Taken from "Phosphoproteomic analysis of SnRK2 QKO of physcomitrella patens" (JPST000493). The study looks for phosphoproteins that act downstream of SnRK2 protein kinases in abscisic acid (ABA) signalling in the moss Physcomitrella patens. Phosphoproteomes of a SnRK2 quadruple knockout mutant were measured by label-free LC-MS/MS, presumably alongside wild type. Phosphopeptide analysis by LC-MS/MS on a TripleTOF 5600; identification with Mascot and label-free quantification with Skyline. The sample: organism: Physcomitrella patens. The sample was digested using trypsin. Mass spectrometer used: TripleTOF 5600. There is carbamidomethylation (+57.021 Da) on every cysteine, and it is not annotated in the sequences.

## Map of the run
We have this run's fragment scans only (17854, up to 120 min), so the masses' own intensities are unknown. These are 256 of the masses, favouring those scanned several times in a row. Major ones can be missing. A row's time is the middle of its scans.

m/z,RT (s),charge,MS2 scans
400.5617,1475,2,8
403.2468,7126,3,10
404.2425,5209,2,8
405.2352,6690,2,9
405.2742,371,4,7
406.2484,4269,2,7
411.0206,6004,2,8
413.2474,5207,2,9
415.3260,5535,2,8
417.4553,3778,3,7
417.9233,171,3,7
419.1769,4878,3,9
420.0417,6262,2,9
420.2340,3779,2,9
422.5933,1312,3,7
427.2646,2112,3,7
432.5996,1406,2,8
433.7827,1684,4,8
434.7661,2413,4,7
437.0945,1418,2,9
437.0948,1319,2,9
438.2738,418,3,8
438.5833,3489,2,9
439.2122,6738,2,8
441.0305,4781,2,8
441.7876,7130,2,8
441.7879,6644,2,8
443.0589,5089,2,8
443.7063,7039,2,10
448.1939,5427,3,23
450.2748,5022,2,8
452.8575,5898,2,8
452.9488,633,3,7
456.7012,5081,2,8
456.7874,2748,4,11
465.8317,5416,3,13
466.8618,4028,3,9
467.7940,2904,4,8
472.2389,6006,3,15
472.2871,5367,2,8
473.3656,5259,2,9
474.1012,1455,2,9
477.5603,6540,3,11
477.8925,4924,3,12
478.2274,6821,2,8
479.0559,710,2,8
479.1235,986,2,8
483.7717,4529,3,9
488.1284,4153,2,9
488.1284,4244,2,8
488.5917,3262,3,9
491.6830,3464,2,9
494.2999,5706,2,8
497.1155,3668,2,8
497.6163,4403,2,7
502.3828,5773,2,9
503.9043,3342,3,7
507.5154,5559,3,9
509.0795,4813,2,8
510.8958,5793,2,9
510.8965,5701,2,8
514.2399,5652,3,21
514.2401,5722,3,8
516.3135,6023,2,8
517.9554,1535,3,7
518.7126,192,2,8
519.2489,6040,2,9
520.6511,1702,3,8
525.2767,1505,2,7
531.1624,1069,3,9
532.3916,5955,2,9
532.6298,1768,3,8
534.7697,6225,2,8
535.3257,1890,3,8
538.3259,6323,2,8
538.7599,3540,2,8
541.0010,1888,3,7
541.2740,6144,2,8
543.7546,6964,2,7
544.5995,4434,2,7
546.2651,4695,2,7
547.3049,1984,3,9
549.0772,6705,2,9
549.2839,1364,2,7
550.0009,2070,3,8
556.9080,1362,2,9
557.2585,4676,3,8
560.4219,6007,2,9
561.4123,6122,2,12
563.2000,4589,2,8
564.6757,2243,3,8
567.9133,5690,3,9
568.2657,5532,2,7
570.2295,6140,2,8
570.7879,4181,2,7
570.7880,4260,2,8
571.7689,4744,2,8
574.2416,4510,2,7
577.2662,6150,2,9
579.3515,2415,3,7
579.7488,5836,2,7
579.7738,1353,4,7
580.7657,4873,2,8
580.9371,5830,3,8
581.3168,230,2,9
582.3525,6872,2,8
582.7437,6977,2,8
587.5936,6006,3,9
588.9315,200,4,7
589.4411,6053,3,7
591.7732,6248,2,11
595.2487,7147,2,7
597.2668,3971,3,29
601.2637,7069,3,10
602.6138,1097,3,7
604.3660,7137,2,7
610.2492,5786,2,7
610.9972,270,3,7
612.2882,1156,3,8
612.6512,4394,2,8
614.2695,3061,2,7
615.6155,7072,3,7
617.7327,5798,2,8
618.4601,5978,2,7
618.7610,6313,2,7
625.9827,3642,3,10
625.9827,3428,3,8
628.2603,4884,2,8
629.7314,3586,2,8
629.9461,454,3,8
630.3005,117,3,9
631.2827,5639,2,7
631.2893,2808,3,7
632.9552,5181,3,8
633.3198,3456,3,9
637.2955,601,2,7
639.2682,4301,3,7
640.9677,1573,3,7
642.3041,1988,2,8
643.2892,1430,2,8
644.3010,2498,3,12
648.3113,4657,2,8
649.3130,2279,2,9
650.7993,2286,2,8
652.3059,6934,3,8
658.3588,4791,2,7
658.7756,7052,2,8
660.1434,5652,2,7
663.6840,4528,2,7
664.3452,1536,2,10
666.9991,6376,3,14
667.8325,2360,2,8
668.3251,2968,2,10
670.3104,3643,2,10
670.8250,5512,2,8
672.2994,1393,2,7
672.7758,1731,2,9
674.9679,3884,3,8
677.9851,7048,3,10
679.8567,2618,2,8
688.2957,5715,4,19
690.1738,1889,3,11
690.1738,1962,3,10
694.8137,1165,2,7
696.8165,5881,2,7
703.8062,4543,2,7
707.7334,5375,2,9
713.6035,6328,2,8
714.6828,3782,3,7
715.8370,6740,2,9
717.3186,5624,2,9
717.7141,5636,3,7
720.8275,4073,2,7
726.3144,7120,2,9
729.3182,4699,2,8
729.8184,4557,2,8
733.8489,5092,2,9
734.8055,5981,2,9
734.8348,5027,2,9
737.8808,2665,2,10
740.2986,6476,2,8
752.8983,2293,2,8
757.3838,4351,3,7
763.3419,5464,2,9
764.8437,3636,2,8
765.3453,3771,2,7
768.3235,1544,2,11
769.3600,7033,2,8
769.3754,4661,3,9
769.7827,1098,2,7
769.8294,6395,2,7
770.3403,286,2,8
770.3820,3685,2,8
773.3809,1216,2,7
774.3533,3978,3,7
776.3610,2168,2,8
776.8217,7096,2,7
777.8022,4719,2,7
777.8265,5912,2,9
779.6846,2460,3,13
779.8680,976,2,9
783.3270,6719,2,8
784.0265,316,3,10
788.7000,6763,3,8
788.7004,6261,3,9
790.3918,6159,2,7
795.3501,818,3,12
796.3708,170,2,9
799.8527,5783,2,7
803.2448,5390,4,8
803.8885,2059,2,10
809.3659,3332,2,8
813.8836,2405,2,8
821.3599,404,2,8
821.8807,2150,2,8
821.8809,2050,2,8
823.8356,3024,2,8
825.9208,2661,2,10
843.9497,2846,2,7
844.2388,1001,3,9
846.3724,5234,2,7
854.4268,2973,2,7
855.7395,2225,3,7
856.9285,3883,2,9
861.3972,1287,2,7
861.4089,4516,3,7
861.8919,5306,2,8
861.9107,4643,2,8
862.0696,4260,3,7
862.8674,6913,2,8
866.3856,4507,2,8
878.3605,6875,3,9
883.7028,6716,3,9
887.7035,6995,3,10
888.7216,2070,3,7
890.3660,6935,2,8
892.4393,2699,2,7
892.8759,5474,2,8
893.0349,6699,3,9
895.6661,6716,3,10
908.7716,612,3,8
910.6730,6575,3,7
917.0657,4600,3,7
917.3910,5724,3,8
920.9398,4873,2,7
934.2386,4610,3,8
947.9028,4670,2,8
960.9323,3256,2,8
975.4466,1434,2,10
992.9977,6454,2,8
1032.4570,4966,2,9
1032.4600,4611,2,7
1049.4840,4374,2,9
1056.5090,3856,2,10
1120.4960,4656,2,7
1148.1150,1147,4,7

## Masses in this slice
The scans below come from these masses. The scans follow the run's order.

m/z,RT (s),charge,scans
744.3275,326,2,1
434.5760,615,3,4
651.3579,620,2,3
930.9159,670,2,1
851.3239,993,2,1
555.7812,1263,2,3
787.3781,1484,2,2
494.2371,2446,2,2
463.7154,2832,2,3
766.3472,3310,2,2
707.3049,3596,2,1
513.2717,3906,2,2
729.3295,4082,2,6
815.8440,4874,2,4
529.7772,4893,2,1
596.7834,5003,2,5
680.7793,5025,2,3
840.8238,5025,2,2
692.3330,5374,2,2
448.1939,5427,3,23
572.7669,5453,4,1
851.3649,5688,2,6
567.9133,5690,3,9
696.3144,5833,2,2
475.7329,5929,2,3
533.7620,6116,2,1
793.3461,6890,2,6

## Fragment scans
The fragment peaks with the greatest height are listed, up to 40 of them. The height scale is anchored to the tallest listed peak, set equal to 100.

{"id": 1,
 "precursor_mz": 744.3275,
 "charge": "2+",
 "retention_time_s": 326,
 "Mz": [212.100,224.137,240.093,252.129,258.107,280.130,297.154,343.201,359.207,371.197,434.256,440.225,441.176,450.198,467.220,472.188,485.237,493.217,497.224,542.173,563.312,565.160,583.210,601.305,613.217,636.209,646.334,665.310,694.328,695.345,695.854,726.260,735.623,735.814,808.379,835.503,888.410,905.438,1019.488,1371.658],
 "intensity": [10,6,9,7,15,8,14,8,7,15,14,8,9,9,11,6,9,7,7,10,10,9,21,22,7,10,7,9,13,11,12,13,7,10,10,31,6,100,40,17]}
Peak identities:
- y4, 434.256
- y5 +E, 563.312
- y7 +NM, 808.379
- y8 +P, 905.438
- y9 +N, 1019.488
- b5, 583.210
- y8-NH3, 888.410
- y11-H3PO4 2+, 601.305
- b3-H3PO4, 258.107
- b4-H3PO4, 371.197
- b5-H3PO4, 485.237
- prec-H3PO4 2+, 695.345
- prec-NH3 2+, 735.814
- int NP, 212.100
- int PNME, 472.188
Best candidate: TSS(ph)LNPNMESSLK 45% or TS(ph)SLNPNMESSLK 40% or T(ph)SSLNPNMESSLK 15%

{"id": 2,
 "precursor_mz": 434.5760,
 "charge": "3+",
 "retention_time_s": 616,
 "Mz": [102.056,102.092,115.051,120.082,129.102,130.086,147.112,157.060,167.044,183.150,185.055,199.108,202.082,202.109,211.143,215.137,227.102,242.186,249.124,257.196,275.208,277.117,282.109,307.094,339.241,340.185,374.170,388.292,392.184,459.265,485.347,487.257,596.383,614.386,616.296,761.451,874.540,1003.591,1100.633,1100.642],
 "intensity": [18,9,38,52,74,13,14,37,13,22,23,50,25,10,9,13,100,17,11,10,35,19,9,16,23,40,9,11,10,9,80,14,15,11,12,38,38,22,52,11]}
Peak identities:
- y1 +K, 147.112
- y2 +K, 275.208
- y3 +L, 388.292
- y4 +P, 485.347
- y5 +E, 614.386
- y6 +F, 761.451
- y7 +I, 874.540
- y9 +PE, 1100.633
- b2 +SN, 202.082
- y1-H2O, 129.102
- y1-NH3, 130.086
- y2-H2O, 257.196
- b2-NH3, 185.055
- b3-NH3, 282.109
- int PL-CO, 183.150
- int PE-CO, 199.108
- int PL, 211.143
- int PE, 227.102
- int LK, 242.186
- int FE-CO, 249.124
- int FE, 277.117
- int PLK, 339.241
- int PEI, 340.185
- int FEP, 374.170
- int PEIF, 487.257
- int PEIFE, 616.296
- immonium E, 102.056
- immonium F, 120.082
Best candidate: SNPEIFEPLKK 99%

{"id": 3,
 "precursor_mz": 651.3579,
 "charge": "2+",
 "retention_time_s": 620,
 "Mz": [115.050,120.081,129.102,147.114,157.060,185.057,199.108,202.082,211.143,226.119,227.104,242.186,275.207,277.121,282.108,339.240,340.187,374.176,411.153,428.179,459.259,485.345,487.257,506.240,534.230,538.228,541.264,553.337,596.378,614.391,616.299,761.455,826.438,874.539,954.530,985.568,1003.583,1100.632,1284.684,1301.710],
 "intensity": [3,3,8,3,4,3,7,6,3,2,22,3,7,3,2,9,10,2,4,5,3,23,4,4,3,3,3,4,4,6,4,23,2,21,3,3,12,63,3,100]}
The same neutral mass as scan 2, in a different charge state and at about the same time. Shared peaks include scan 2's b2, y1, y2, y4, y5, y6, y7 and y9.
Peak identities:
- y1 +K, 147.114
- y2 +K, 275.207
- y4 +PL, 485.345
- y5 +E, 614.391
- y6 +F, 761.455
- y7 +I, 874.539
- y8 +E, 1003.583
- y9 +P, 1100.632
- b2 +SN, 202.082
- b4 +PE, 428.179
- b5 +I, 541.264
- y1-H2O, 129.102
- y5-H2O, 596.378
- y8-H2O, 985.568
- b2-NH3, 185.057
- b3-NH3, 282.108
- b4-NH3, 411.153
- prec, 1301.710
- int PE-CO, 199.108
- int PL, 211.143
- int PE, 227.104
- int LK, 242.186
- int FE, 277.121
- int PLK, 339.240
- int PEI, 340.187
- int PEIF, 487.257
- int PEIFE, 616.299
- immonium F, 120.081
Best candidate: SNPEIFEPLKK 99%

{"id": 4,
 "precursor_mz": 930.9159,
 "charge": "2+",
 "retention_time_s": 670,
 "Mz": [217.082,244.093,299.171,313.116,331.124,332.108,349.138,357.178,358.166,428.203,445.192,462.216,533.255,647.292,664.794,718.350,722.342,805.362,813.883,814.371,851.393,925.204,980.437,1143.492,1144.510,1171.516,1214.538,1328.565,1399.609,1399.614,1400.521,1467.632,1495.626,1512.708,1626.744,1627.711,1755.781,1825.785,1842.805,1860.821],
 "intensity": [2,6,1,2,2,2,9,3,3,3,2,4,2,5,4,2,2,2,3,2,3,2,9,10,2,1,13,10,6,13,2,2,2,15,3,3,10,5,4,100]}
Peak identities:
- y3 +NES, 349.138
- y4 +L, 462.216
- y5 +A, 533.255
- y6 +N, 647.292
- y7 +A, 718.350
- b3 +VEE, 358.166
- b6 +INH, 722.342
- b7 +E, 851.393
- b8 +E, 980.437
- b9 +Y, 1143.492
- b10 +A, 1214.538
- b11 +N, 1328.565
- b11 2+, 664.794
- b12 +A, 1399.614
- b13 +L, 1512.708
- b14 +N, 1626.744
- b14 2+, 813.883
- b15 +E, 1755.781
- y2-H2O, 217.082
- y3-H2O, 331.124
- y3-NH3, 332.108
- y4-NH3, 445.192
- b14-NH3 2+, 805.362
- prec, 1860.821
- int NE, 244.093
- int NAL, 299.171
- int EIN, 357.178
Best candidate: VEEINHEEYANALNES 99%

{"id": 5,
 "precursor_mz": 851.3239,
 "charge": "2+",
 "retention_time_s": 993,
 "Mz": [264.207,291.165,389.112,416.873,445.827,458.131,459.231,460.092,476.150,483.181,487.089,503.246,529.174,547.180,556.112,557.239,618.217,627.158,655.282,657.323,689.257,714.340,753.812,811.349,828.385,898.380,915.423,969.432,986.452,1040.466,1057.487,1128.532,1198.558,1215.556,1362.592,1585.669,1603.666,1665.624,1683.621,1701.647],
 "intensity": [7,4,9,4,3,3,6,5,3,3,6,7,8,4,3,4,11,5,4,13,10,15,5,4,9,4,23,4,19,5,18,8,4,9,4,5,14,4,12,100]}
Peak identities:
- y3 +SGK, 291.165
- y5 +PD, 503.246
- y7 +PG, 657.323
- y8 +G, 714.340
- y9 +N, 828.385
- y10 +S, 915.423
- y11 +A, 986.452
- y12 +A, 1057.487
- y13 +A, 1128.532
- y14 +S, 1215.556
- y15 +M(ox), 1362.592
- b4, 487.089
- y9-NH3, 811.349
- y10-NH3, 898.380
- y11-NH3, 969.432
- y12-NH3, 1040.466
- b4-H3PO4, 389.112
- b5-H3PO4, 476.150
- b5-H2O, 556.112
- b6-H3PO4, 547.180
- b7-H3PO4, 618.217
- b8-H3PO4, 689.257
- prec, 1701.647
Best candidate: S(ph)GDM(ox)SAAASNGPGPDSGK 99%

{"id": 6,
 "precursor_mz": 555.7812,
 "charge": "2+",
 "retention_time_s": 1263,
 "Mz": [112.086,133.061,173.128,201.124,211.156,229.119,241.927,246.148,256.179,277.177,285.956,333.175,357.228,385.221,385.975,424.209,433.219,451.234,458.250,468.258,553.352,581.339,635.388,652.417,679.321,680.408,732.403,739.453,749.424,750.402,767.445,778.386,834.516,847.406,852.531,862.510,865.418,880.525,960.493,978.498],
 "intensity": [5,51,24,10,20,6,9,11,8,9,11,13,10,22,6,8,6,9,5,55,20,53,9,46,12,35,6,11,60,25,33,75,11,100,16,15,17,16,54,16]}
Peak identities:
- y1 +N, 133.061
- y2 +I, 246.148
- y3 +S, 333.175
- b2 +RV, 256.179
- b3 +E, 385.221
- b5 +T(ph)L, 679.321
- b6 +V, 778.386
- b7 +S, 865.418
- b7 2+, 433.219
- b8 +I, 978.498
- y2-NH3, 229.119
- b4-H3PO4, 468.258
- b5-H3PO4, 581.339
- b6-H3PO4, 680.408
- b7-H3PO4, 767.445
- b7-H2O, 847.406
- b7-H2O 2+, 424.209
- b8-H3PO4, 880.525
- b8-H2O, 960.493
- a3, 357.228
- int SI-CO, 173.128
- int SI, 201.124
- immonium R-NH3, 112.086
Best candidate: RVET(ph)LVSIN 99%

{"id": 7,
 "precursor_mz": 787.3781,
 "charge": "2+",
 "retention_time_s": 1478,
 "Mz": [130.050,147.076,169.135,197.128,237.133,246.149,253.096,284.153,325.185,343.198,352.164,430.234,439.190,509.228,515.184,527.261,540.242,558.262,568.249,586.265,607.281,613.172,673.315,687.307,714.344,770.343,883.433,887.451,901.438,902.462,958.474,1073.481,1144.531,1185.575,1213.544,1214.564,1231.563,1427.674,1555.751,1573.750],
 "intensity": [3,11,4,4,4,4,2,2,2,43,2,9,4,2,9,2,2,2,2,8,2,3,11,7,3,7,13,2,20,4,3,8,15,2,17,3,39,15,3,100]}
Peak identities:
- y1 +Q, 147.076
- y2 +V, 246.149
- y3 +P, 343.198
- y4 +S, 430.234
- y7 +GDA, 673.315
- y9 +TI, 887.451
- b2 +VH, 237.133
- b3 +D, 352.164
- b4 +S, 439.190
- b5 +F, 586.265
- b6 +T, 687.307
- b8 +TI, 901.438
- b9 +G, 958.474
- b10 +D, 1073.481
- b11 +A, 1144.531
- b12 +S, 1231.563
- b14 +PV, 1427.674
- b14 2+, 714.344
- y1-NH3, 130.050
- y3-H2O, 325.185
- b5-H2O, 568.249
- b7-H2O, 770.343
- b8-H2O, 883.433
- b12-H2O, 1213.544
- b12-H2O 2+, 607.281
- prec, 1573.750
- int PV-CO, 169.135
- int PV, 197.128
Best candidate: VHDSFTTIGDASPVQ 99%

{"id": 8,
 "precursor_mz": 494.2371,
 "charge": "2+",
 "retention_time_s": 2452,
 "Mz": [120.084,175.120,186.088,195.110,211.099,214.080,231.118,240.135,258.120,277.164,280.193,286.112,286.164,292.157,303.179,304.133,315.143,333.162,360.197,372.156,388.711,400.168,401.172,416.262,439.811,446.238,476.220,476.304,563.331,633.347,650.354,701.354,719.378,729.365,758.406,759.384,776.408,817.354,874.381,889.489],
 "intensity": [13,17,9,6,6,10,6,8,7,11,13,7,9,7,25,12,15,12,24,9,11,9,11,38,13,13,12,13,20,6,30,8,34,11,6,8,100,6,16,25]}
Peak identities:
- y1 +R, 175.120
- y2 +Q, 303.179
- y3 +L, 416.262
- y4 +F, 563.331
- y5 +S, 650.354
- y6 +S(ph), 817.354
- y7 +G, 874.381
- y5-NH3, 633.347
- y6-H3PO4, 719.378
- y6-H3PO4 2+, 360.197
- y7-H3PO4, 776.408
- y7-H3PO4 2+, 388.711
- b3-H3PO4, 240.135
Best candidate: LGS(ph)SFLQR 90% or LGSS(ph)FLQR 5%

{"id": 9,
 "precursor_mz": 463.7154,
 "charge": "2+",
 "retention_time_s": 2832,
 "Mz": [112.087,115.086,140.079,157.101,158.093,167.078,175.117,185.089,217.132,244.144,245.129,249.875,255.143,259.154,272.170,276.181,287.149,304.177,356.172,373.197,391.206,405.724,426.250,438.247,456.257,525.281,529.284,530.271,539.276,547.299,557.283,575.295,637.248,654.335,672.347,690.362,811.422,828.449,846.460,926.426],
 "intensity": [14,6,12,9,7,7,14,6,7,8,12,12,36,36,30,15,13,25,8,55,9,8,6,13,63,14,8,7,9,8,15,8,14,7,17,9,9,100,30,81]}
Peak identities:
- y1 +R, 175.117
- y2 +P, 272.170
- y4 +PS, 456.257
- b2 +RF, 304.177
- y1-NH3, 158.093
- y2-NH3, 255.143
- y4-H2O, 438.247
- y5-H3PO4, 525.281
- y6-H3PO4, 672.347
- b2-NH3, 287.149
- b3-H3PO4, 373.197
- b5-H3PO4, 557.283
- b5-H2O, 637.248
- b6-H3PO4, 654.335
- a2, 276.181
- prec, 926.426
- immonium R-NH3, 112.087
Best candidate: RFS(ph)PSPR 98%

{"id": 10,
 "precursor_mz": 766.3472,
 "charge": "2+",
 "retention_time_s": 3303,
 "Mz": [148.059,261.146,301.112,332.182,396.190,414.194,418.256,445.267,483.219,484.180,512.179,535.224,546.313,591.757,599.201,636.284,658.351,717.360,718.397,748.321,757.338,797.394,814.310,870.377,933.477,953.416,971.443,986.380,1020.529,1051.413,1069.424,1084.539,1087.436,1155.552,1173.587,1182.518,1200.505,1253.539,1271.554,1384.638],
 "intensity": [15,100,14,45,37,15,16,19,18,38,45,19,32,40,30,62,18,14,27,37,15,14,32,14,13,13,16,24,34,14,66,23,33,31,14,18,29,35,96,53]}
Peak identities:
- y1 +E, 148.059
- y2 +L, 261.146
- y3 +A, 332.182
- y4 +L, 445.267
- y5 +T, 546.313
- y7 +TA, 718.397
- y9 +SQ, 933.477
- y10 +S, 1020.529
- b5, 512.179
- b6 +S, 599.201
- b8 +SQ, 814.310
- b10 +TA, 986.380
- b11 +T, 1087.436
- b12 +L, 1200.505
- b13 +A, 1271.554
- b14 +L, 1384.638
- b4-H3PO4, 301.112
- b5-H3PO4, 414.194
- b11-H2O, 1069.424
- b12-H2O, 1182.518
- b13-H3PO4, 1173.587
- b13-H2O, 1253.539
- a5, 484.180
- prec-H3PO4 2+, 717.360
- prec-H2O 2+, 757.338
Best candidate: SSS(ph)GLSSQTATLALE 50% or SS(ph)SGLSSQTATLALE 25% or S(ph)SSGLSSQTATLALE 20%

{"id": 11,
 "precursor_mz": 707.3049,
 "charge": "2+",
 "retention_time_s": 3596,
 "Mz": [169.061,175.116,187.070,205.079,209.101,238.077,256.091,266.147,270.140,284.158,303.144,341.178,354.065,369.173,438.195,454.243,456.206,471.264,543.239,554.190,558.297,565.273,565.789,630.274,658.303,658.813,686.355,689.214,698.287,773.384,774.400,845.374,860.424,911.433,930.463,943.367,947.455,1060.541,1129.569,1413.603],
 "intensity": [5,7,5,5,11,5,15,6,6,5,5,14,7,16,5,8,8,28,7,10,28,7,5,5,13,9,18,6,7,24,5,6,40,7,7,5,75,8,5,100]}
Peak identities:
- y1 +R, 175.116
- y4 +PQA, 471.264
- y5 +S, 558.297
- y6 +Q, 686.355
- y7 +S, 773.384
- y8 +S, 860.424
- y9 +S, 947.455
- y10 +L, 1060.541
- b2 +GE, 187.070
- b3 +S(ph), 354.065
- b5 +LS, 554.190
- y4-NH3, 454.243
- y11-H3PO4, 1129.569
- y11-H3PO4 2+, 565.273
- b2-H2O, 169.061
- b3-H3PO4, 256.091
- b4-H3PO4, 369.173
- b5-H3PO4, 456.206
- b6-H3PO4, 543.239
- b7-H3PO4, 630.274
- b9-H3PO4, 845.374
- prec-H3PO4 2+, 658.303
- prec-H2O 2+, 698.287
- prec, 1413.603
Best candidate: GES(ph)LSSSQSPQAR 99%

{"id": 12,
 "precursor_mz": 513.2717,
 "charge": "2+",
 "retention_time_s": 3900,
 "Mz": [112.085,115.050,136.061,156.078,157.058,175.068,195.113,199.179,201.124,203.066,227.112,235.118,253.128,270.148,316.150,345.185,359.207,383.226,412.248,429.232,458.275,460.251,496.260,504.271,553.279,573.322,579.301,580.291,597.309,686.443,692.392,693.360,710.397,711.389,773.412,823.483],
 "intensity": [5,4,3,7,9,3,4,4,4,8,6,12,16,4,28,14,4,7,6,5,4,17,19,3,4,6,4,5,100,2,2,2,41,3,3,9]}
Peak identities:
- y1 +H, 156.078
- y2 +P, 253.128
- y4 +SR, 496.260
- y5 +T, 597.309
- y6 +I, 710.397
- y7 +L, 823.483
- y7 2+, 412.248
- b2 +SD, 203.066
- b3 +L, 316.150
- b4 +I, 429.232
- b7 +TSR, 773.412
- y2-H2O, 235.118
- y5-H2O, 579.301
- y5-NH3, 580.291
- y6-H2O, 692.392
- y6-NH3, 693.360
- a2, 175.068
- prec-H2O 2+, 504.271
- int TSR, 345.185
Best candidate: SDLITSRPH 99%

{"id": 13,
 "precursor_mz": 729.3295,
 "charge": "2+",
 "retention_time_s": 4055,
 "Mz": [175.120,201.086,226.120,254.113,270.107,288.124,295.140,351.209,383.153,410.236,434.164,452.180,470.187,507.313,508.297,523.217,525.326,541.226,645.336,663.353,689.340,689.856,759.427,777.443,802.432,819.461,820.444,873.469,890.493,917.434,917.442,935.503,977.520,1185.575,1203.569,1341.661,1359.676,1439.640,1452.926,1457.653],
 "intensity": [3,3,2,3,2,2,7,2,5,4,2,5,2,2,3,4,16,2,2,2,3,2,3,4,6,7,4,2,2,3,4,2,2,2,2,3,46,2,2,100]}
Peak identities:
- y1 +R, 175.120
- y4 +PPR, 525.326
- y8, 917.434
- b3 +(pyro)-QAA, 254.113
- b4 +E, 383.153
- b5 +S, 470.187
- b6 +A, 541.226
- y4-H2O, 507.313
- y4-NH3, 508.297
- y8-H3PO4, 819.461
- y8-H3PO4 2+, 410.236
- y9-H3PO4, 890.493
- y10-H3PO4, 977.520
- b5-H2O, 452.180
- b6-H2O, 523.217
- b13-H3PO4, 1185.575
- a3, 226.120
- prec, 1457.653
Best candidate: (pyro)-QAAESAPAGS(ph)PPRR 90%

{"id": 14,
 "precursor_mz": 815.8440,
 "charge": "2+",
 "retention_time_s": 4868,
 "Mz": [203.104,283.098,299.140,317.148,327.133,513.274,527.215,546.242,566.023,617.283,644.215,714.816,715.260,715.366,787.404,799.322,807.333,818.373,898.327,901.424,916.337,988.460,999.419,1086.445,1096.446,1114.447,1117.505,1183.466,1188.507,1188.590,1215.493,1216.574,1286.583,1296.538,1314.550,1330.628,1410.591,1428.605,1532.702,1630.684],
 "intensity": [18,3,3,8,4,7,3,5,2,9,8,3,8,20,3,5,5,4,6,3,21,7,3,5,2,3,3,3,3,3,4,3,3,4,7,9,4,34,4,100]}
Peak identities:
- y2 +PS, 203.104
- y3 +N, 317.148
- y7, 715.366
- b8, 916.337
- b10 +PT, 1114.447
- b12 +SL, 1314.550
- b13 +N, 1428.605
- b13 2+, 714.816
- y3-H2O, 299.140
- b8-H3PO4, 818.373
- b8-H2O, 898.327
- b10-H2O, 1096.446
- b11-H2O, 1183.466
- b12-H3PO4, 1216.574
- b12-H2O, 1296.538
- b13-H3PO4, 1330.628
- b13-H2O, 1410.591
- a10, 1086.445
- prec-NH3 2+, 807.333
Best candidate: TRSSSS(ph)TEPTSLNPS 15% or TRSSS(ph)STEPTSLNPS 15% or TRSS(ph)SSTEPTSLNPS 10% or TRS(ph)SSSTEPTSLNPS 10%

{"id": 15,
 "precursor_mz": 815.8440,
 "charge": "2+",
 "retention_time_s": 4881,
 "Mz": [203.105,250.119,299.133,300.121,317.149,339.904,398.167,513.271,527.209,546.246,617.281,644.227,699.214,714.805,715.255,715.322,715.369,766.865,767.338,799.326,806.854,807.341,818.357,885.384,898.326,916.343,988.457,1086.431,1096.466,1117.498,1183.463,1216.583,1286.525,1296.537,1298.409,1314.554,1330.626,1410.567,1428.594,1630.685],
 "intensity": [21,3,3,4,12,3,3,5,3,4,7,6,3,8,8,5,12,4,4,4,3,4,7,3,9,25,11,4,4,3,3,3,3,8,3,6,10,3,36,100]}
Peak identities:
- y2 +PS, 203.105
- y3 +N, 317.149
- y7, 715.369
- y12, 1286.525
- b8, 916.343
- b12, 1314.554
- b13 +N, 1428.594
- b13 2+, 714.805
- y3-H2O, 299.133
- y3-NH3, 300.121
- b8-H3PO4, 818.357
- b8-H2O, 898.326
- b11-H2O, 1183.463
- b12-H3PO4, 1216.583
- b12-H2O, 1296.537
- b13-H3PO4, 1330.626
- b13-H2O, 1410.567
- prec-H3PO4 2+, 766.865
- prec-H2O 2+, 806.854
- prec-NH3 2+, 807.341
- int PTSLN, 513.271
Best candidate: TRSSSS(ph)TEPTSLNPS 35%

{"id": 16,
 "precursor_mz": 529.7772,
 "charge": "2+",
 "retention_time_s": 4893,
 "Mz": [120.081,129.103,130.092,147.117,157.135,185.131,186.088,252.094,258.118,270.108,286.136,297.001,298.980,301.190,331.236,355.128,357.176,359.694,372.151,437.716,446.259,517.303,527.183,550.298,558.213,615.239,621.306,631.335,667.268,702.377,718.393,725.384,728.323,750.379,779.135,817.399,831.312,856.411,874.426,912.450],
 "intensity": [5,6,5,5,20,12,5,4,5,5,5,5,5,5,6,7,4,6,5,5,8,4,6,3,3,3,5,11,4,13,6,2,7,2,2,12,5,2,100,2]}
Peak identities:
- y3 +AIK, 331.236
- y4 +D, 446.259
- y5 +A, 517.303
- y6 +N, 631.335
- y7 +A, 702.377
- y8 +D, 817.399
- y9 +G, 874.426
- y9 2+, 437.716
- b2 +AL, 185.131
- b4 +GD, 357.176
- b8, 728.323
- b10 +AI, 912.450
- y1-H2O, 129.103
- y9-H2O, 856.411
- a2, 157.135
- int AN, 186.088
- int DANA, 372.151
Best candidate: ALGDANADAIK 99%

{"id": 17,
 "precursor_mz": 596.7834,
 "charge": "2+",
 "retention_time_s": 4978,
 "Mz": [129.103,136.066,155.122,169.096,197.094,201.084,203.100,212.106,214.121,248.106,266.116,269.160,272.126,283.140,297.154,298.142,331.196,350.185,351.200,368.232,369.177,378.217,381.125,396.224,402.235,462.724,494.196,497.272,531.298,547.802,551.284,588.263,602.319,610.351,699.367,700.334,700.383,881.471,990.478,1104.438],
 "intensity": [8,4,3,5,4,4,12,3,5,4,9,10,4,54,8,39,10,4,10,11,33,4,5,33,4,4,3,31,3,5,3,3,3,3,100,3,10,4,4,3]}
Peak identities:
- y2 +PS, 203.100
- y3 +K, 331.196
- y4 +A, 402.235
- y6 +AE, 602.319
- y7 +P, 699.367
- y7 2+, 350.185
- b2 +VN, 214.121
- b4 +S(ph)I, 494.196
- b9, 990.478
- y9-H3PO4, 881.471
- b2-NH3, 197.094
- b3-H3PO4, 283.140
- b4-H3PO4, 396.224
- prec-H3PO4 2+, 547.802
- prec-NH3 2+, 588.263
- int PA, 169.096
- int AEA, 272.126
- int PAE, 298.142
- int PAEA, 369.177
- int PAEAK, 497.272
Best candidate: VNS(ph)IPAEAKPS 99%

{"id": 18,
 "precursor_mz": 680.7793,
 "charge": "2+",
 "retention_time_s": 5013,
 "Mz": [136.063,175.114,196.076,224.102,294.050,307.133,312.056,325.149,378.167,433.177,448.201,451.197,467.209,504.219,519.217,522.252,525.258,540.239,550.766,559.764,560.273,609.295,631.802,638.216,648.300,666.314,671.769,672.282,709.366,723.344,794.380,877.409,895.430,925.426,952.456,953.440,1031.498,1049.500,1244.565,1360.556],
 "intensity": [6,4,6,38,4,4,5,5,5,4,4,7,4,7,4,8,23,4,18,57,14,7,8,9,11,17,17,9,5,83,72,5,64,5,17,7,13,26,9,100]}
Peak identities:
- y5, 609.295
- y6 +G, 666.314
- y7 +G, 723.344
- y8 +A, 794.380
- y9 +T, 895.430
- y10 +G, 952.456
- y11 +P, 1049.500
- y11 2+, 525.258
- b3 +GSS(ph), 312.056
- b7, 638.216
- y6-H2O, 648.300
- y9-H2O, 877.409
- y11-H2O, 1031.498
- y12-H3PO4 2+, 559.764
- b3-H2O, 294.050
- b7-H3PO4, 540.239
- prec-H3PO4 2+, 631.802
- prec-H2O 2+, 671.769
- prec, 1360.556
Best candidate: GSS(ph)PGTAGGSFAER 98%

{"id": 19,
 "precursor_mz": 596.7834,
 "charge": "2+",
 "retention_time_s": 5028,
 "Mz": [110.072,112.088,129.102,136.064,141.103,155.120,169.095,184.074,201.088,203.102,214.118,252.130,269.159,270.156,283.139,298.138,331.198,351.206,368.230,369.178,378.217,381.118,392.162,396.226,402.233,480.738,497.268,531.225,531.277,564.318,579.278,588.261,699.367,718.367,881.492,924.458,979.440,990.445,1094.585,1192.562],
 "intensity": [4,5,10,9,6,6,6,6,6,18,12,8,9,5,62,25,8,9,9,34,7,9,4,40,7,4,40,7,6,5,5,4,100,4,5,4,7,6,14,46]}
Same precursor as scan 17. The peaks in common include that scan's b2, y2, y3, y4 and y7.
Peak identities:
- y2 +PS, 203.102
- y3 +K, 331.198
- y4 +A, 402.233
- y5 +E, 531.277
- y7 +PA, 699.367
- y9 +S(ph)I, 979.440
- b2 +VN, 214.118
- b3 +S(ph), 381.118
- b3-H3PO4, 283.139
- b4-H3PO4, 396.226
- b6-H3PO4, 564.318
- prec, 1192.562
- int PA-CO, 141.103
- int PA, 169.095
- int AE, 201.088
- int PAE, 298.138
- int PAEA, 369.178
- int PAEAK, 497.268
Best candidate: VNS(ph)IPAEAKPS 99%

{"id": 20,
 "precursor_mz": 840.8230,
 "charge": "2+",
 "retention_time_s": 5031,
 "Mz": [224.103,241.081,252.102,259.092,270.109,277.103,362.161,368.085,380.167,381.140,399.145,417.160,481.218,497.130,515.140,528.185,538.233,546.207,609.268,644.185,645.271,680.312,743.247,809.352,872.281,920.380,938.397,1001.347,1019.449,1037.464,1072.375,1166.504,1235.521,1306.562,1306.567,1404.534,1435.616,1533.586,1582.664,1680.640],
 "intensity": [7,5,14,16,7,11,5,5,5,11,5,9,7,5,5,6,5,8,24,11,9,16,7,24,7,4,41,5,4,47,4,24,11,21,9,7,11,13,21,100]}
Peak identities:
- y2 +EE, 277.103
- y4 +S(ph)A, 515.140
- y5 +E, 644.185
- y6 +V, 743.247
- y7 +E, 872.281
- y8 +E, 1001.347
- y9 +A, 1072.375
- b3 +HNQ, 380.167
- b4 +T, 481.218
- b5 +G, 538.233
- b6 +A, 609.268
- b7 +A, 680.312
- b8 +E, 809.352
- b9 +E, 938.397
- b10 +V, 1037.464
- b11 +E, 1166.504
- b13 +S(ph)A, 1404.534
- b14 +E, 1533.586
- y2-H2O, 259.092
- y4-H3PO4, 417.160
- y4-H2O, 497.130
- y5-H3PO4, 546.207
- y6-H3PO4, 645.271
- b3-H2O, 362.161
- b9-H2O, 920.380
- b10-H2O, 1019.449
- b12-H3PO4, 1235.521
- b13-H3PO4, 1306.567
- b14-H3PO4, 1435.616
- prec, 1680.640
- int ES(ph)A, 368.085
Best candidate: HNQTGAAEEVES(ph)AEE 99%

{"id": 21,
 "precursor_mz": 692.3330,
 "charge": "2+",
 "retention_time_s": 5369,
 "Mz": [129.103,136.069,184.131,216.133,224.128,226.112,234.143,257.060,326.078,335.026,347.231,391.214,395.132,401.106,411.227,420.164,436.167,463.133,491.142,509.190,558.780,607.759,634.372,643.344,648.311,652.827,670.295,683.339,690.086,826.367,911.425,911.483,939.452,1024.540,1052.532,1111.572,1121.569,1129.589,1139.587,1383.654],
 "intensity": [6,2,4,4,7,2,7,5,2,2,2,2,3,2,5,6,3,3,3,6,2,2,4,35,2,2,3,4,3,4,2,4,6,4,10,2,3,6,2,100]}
Peak identities:
- y2 +SK, 234.143
- y3 +L, 347.231
- y8, 939.452
- y10 +TV, 1139.587
- y1-H2O, 129.103
- y2-H2O, 216.133
- y10-H2O, 1121.569
- b10-H3PO4, 1052.532
- prec-H3PO4 2+, 643.344
- prec-H2O 2+, 683.339
- prec, 1383.654
Best candidate: M(ox)PTVQPS(ph)ISLSK 50% or M(ox)PTVQPSIS(ph)LSK 20% or M(ox)PT(ph)VQPSISLSK 20%

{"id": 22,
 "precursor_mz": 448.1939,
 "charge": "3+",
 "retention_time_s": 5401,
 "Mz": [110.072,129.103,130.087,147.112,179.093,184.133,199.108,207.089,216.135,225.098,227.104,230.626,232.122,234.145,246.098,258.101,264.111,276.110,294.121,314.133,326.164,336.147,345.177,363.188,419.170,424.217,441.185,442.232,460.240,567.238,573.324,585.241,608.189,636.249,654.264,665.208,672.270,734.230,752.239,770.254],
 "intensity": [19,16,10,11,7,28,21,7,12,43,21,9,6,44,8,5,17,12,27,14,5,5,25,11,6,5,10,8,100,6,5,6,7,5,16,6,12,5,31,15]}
Peak identities:
- y1 +K, 147.112
- y2 +S, 234.145
- y3 +E, 363.188
- y4 +P, 460.240
- y4 2+, 230.626
- y5 +I, 573.324
- b2 +SH, 225.098
- b7, 770.254
- y1-H2O, 129.103
- y1-NH3, 130.087
- y2-H2O, 216.135
- y3-H2O, 345.177
- y4-H2O, 442.232
- b2-H2O, 207.089
- b3-H3PO4, 294.121
- b4-H3PO4, 441.185
- b5-H2O, 608.189
- b6-H3PO4, 585.241
- b6-H2O, 665.208
- b7-H3PO4, 672.270
- b7-H2O, 752.239
- int PE-CO, 199.108
- int PE, 227.104
- int PES, 314.133
- immonium H, 110.072
Best candidate: SHS(ph)FSGSIPESK 90% or SHSFS(ph)GSIPESK 5%

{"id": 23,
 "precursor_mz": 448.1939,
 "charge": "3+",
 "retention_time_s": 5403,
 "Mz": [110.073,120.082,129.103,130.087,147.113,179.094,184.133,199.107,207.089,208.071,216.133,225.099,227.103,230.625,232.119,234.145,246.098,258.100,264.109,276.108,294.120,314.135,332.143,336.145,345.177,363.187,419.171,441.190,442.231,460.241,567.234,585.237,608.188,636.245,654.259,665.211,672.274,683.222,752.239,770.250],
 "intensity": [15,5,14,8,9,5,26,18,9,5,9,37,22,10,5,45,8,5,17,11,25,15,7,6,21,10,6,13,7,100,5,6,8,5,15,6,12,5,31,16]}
Same precursor as scan 22 and at about the same time. The peaks in common include that scan's b2, b7, y1, y2, y3, y4 and y4 2+.
Peak identities:
- y1 +K, 147.113
- y2 +S, 234.145
- y3 +E, 363.187
- y4 +P, 460.241
- y4 2+, 230.625
- b2 +SH, 225.099
- b6, 683.222
- b7 +S, 770.250
- y1-H2O, 129.103
- y1-NH3, 130.087
- y2-H2O, 216.133
- y3-H2O, 345.177
- y4-H2O, 442.231
- b2-H2O, 207.089
- b3-H3PO4, 294.120
- b4-H3PO4, 441.190
- b5-H2O, 608.188
- b6-H3PO4, 585.237
- b6-H2O, 665.211
- b7-H3PO4, 672.274
- b7-H2O, 752.239
- int PE-CO, 199.107
- int PE, 227.103
- int PES, 314.135
- immonium H, 110.073
- immonium F, 120.082
Best candidate: SHS(ph)FSGSIPESK 95%

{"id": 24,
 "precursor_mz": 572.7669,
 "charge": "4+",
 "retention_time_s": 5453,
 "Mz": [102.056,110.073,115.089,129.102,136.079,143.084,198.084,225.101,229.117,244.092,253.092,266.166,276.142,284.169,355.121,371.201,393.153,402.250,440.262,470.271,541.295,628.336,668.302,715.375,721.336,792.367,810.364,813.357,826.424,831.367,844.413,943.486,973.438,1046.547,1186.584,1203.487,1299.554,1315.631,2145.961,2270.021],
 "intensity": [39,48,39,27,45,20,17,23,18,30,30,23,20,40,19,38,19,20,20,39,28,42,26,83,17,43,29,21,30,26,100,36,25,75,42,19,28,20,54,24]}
Peak identities:
- y2 +HK, 284.169
- y3 +S, 371.201
- y4 +V, 470.271
- y6 +SA, 628.336
- y7 +S, 715.375
- y8 +E, 844.413
- y9 +V, 943.486
- y12 +GGE, 1186.584
- y13 +E, 1315.631
- y21, 2145.961
- b2 +AA, 143.084
- b9, 810.364
- b10 +Y, 973.438
- y1-H2O, 129.102
- b8-H2O, 721.336
- b9-H2O, 792.367
- a2, 115.089
- int EV, 229.117
- int EGG, 244.092
- int HD, 253.092
- immonium E, 102.056
- immonium H, 110.073
- immonium Y, 136.079
Best candidate: AATGVHDSAYEGGEVESSAVSHK 99%

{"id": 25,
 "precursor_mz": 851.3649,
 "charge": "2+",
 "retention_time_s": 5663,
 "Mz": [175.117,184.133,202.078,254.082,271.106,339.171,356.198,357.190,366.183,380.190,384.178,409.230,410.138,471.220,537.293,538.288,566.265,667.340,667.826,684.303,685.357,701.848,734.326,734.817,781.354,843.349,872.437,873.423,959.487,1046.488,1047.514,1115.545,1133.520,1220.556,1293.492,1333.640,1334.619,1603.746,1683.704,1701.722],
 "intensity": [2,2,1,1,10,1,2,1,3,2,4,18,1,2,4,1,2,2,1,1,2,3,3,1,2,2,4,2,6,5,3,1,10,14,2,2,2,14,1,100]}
Peak identities:
- y1 +R, 175.117
- y3 +PH, 409.230
- y4 +Q, 537.293
- y7 +STF, 872.437
- y8 +S, 959.487
- y9 +S, 1046.488
- y10 +S, 1133.520
- y11 +S, 1220.556
- y12 +L, 1333.640
- y12 2+, 667.340
- b2 +SN, 202.078
- b12, 1293.492
- y13-H3PO4 2+, 701.848
- b3-H3PO4, 271.106
- b4-H3PO4, 384.178
- b5-H3PO4, 471.220
- prec, 1701.722
Best candidate: SNS(ph)LSSSSSTFQPHR 60% or S(ph)NSLSSSSSTFQPHR 40%

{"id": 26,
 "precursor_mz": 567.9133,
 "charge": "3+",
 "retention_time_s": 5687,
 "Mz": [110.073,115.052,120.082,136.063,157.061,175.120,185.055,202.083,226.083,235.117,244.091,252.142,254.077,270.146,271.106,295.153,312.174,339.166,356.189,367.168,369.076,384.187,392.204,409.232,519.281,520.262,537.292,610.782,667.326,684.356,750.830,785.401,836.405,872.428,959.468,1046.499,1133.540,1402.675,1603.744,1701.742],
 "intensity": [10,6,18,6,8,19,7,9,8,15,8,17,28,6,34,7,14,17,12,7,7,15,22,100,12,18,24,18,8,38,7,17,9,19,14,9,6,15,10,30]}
Peak identities:
- y1 +R, 175.120
- y2 +H, 312.174
- y3 +P, 409.232
- y4 +Q, 537.292
- y5 +F, 684.356
- y6 +T, 785.401
- y7 +S, 872.428
- y8 +S, 959.468
- y9 +S, 1046.499
- y10 +S, 1133.540
- y11 2+ +S, 610.782
- y12 2+ +L, 667.326
- y13 2+ +S(ph), 750.830
- b2 +SN, 202.083
- b3 +S(ph), 369.076
- y2-NH3, 295.153
- y3-NH3, 392.204
- y4-NH3, 520.262
- y13-H3PO4, 1402.675
- b2-NH3, 185.055
- b3-H3PO4, 271.106
- b4-H3PO4, 384.187
- int PH, 235.117
- immonium H, 110.073
- immonium F, 120.082
Best candidate: SNS(ph)LSSSSSTFQPHR 99%

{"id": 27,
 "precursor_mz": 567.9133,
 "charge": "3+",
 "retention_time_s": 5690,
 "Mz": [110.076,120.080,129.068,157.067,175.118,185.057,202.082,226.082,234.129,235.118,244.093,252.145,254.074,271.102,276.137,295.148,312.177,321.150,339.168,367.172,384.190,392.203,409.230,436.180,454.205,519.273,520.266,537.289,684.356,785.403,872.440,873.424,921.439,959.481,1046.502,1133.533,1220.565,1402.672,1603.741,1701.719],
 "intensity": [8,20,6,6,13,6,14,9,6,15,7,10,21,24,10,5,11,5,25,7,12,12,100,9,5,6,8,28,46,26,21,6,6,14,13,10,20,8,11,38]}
Same precursor as scan 26 and at about the same time. Recurring here: scan 26's y2, y3, y4, y5, y6, y7, y9 and y10.
Peak identities:
- y1 +R, 175.118
- y2 +H, 312.177
- y3 +P, 409.230
- y4 +Q, 537.289
- y5 +F, 684.356
- y6 +T, 785.403
- y7 +S, 872.440
- y9 +SS, 1046.502
- y10 +S, 1133.533
- y11 +S, 1220.565
- b2 +SN, 202.082
- y2-NH3, 295.148
- y3-NH3, 392.203
- y4-NH3, 520.266
- y13-H3PO4, 1402.672
- b2-NH3, 185.057
- b3-H3PO4, 271.102
- b4-H3PO4, 384.190
- prec, 1701.719
- int PH, 235.118
- immonium F, 120.080
Best candidate: SNS(ph)LSSSSSTFQPHR 98%

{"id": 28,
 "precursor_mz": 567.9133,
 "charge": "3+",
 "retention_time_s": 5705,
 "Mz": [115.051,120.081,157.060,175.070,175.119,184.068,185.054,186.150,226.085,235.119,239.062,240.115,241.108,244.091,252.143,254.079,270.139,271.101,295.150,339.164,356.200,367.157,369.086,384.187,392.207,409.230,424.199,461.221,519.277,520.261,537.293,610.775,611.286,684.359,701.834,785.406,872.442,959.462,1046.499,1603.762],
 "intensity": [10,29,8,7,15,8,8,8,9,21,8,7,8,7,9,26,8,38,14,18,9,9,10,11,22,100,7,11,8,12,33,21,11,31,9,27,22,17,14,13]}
Same precursor as scan 26 and at about the same time. The peaks in common include scan 26's y3, y4, y5, y6, y7, y8, y9 and y11 2+.
Peak identities:
- y1 +R, 175.119
- y3 +PH, 409.230
- y4 +Q, 537.293
- y5 +F, 684.359
- y6 +T, 785.406
- y7 +S, 872.442
- y8 +S, 959.462
- y9 +S, 1046.499
- y11 2+ +SS, 610.775
- b3 +SNS(ph), 369.086
- y2-NH3, 295.150
- y3-NH3, 392.207
- y4-H2O, 519.277
- y4-NH3, 520.261
- y13-H3PO4 2+, 701.834
- b2-NH3, 185.054
- b3-H3PO4, 271.101
- b4-H3PO4, 384.187
- int SS-H2O, 157.060
- int SS, 175.070
- int PH, 235.119
- immonium F, 120.081
Best candidate: SNS(ph)LSSSSSTFQPHR 80% or S(ph)NSLSSSSSTFQPHR 10%

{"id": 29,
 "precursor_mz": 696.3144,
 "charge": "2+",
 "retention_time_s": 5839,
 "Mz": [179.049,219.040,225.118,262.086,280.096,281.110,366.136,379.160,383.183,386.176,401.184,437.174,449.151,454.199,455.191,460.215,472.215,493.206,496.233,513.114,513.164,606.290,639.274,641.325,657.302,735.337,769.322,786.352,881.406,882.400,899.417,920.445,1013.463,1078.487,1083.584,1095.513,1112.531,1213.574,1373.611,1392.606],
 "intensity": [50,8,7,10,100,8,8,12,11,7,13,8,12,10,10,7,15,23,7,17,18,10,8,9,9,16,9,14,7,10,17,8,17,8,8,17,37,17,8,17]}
Peak identities:
- y1 +C, 179.049
- y2 +T, 280.096
- y3 +V, 379.160
- y4 +N, 493.206
- y5 +I, 606.290
- y6 +E, 735.337
- b4, 401.184
- b5 +A, 472.215
- b7 +GQ, 657.302
- b8 +E, 786.352
- b9 +I, 899.417
- b10 +N, 1013.463
- b11 +V, 1112.531
- b12 +T, 1213.574
- y2-H2O, 262.086
- b5-H2O, 454.199
- b5-NH3, 455.191
- b7-H2O, 639.274
- b8-NH3, 769.322
- b9-H2O, 881.406
- b9-NH3, 882.400
- b11-NH3, 1095.513
Best candidate: GQNTAGQEINVTC 99%

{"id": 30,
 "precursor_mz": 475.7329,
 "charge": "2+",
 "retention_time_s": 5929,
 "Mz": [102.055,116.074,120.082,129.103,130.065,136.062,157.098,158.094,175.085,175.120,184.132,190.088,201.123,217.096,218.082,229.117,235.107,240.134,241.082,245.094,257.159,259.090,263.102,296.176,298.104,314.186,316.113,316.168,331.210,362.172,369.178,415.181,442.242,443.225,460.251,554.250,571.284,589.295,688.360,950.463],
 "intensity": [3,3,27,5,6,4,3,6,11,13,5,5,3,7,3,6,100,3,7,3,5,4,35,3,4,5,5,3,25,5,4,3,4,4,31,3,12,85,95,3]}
Peak identities:
- y1 +R, 175.120
- y3 +GV, 331.210
- y4 +E, 460.251
- y5 +E, 589.295
- y6 +V, 688.360
- b2 +DF, 263.102
- b3 +V, 362.172
- y1-NH3, 158.094
- y2-NH3, 257.159
- y3-NH3, 314.186
- y4-H2O, 442.242
- y4-NH3, 443.225
- y5-H2O, 571.284
- b2-H2O, 245.094
- a2, 235.107
- prec, 950.463
- int GV-CO, 129.103
- int GV, 157.098
- int VE-CO, 201.123
- int VE, 229.117
- int EEG-H2O, 298.104
- int EEG, 316.113
- int VEEG, 415.181
- immonium E, 102.055
- immonium F, 120.082
Best candidate: DFVEEGVR 99%

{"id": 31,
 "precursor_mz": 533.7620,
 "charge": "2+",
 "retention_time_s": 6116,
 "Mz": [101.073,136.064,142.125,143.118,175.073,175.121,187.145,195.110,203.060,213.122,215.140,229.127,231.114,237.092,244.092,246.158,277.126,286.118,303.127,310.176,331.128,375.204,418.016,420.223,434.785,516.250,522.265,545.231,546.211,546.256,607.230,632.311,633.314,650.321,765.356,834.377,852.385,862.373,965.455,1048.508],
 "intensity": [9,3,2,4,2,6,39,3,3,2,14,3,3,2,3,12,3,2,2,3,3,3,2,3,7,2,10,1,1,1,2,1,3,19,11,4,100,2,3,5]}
Peak identities:
- y1 +R, 175.121
- y2 +A, 246.158
- y3 +E, 375.204
- y4 +F, 522.265
- y5 +Q, 650.321
- y6 +D, 765.356
- y7 +S, 852.385
- y8 +L, 965.455
- b2 +TL, 215.140
- y2-NH3, 229.127
- y5-H2O, 632.311
- y7-H2O, 834.377
- a2, 187.145
- int DQ, 244.092
- int SDQ, 331.128
Best candidate: TLSDQFEAR 99%

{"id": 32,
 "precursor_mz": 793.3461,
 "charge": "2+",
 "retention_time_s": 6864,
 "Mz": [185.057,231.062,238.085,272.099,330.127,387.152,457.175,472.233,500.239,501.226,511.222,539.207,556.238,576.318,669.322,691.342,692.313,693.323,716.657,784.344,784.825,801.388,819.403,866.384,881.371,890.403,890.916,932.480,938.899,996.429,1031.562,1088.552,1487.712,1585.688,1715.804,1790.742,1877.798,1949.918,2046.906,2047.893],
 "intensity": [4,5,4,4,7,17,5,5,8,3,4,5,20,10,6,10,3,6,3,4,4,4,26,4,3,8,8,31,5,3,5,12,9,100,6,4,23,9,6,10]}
Peak identities:
- y5, 576.318
- y6 +D, 691.342
- y7 +Q, 819.403
- y8 +I, 932.480
- y9 +V, 1031.562
- y10 +G, 1088.552
- y7-H2O, 801.388
- b2-H3PO4, 185.057
- b5-H3PO4, 457.175
- b6-H3PO4, 556.238
- b7-H3PO4, 669.322
- prec-H2O 2+, 784.344
- prec-NH3 2+, 784.825
Best candidate: S(ph)DSQGVIQDSNSLR 70% or SDS(ph)QGVIQDSNSLR 30%

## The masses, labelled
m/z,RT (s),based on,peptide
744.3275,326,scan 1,TSS(ph)LNPNMESSLK (site uncertain)
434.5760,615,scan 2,SNPEIFEPLKK
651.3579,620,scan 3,SNPEIFEPLKK
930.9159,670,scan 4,VEEINHEEYANALNES
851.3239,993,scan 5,S(ph)GDM(ox)SAAASNGPGPDSGK
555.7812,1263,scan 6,RVET(ph)LVSIN
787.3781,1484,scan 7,VHDSFTTIGDASPVQ
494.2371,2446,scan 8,LGS(ph)SFLQR (site uncertain)
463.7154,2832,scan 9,RFS(ph)PSPR
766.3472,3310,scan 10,SSS(ph)GLSSQTATLALE (site uncertain)
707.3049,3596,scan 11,GES(ph)LSSSQSPQAR
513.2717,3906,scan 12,SDLITSRPH
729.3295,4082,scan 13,(pyro)-QAAESAPAGS(ph)PPRR
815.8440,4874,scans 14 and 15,TRSSSS(ph)TEPTSLNPS (only a guess)
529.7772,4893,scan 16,ALGDANADAIK
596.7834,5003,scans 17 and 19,VNS(ph)IPAEAKPS
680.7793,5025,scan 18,GSS(ph)PGTAGGSFAER
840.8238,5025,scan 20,HNQTGAAEEVES(ph)AEE
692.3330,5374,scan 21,M(ox)PTVQPS(ph)ISLSK (site uncertain)
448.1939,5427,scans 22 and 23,SHS(ph)FSGSIPESK
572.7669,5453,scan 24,AATGVHDSAYEGGEVESSAVSHK
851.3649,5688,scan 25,SNS(ph)LSSSSSTFQPHR (site uncertain)
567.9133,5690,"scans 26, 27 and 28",SNS(ph)LSSSSSTFQPHR
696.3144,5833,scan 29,GQNTAGQEINVTC
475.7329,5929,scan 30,DFVEEGVR
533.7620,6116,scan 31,TLSDQFEAR
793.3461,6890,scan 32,S(ph)DSQGVIQDSNSLR (site uncertain)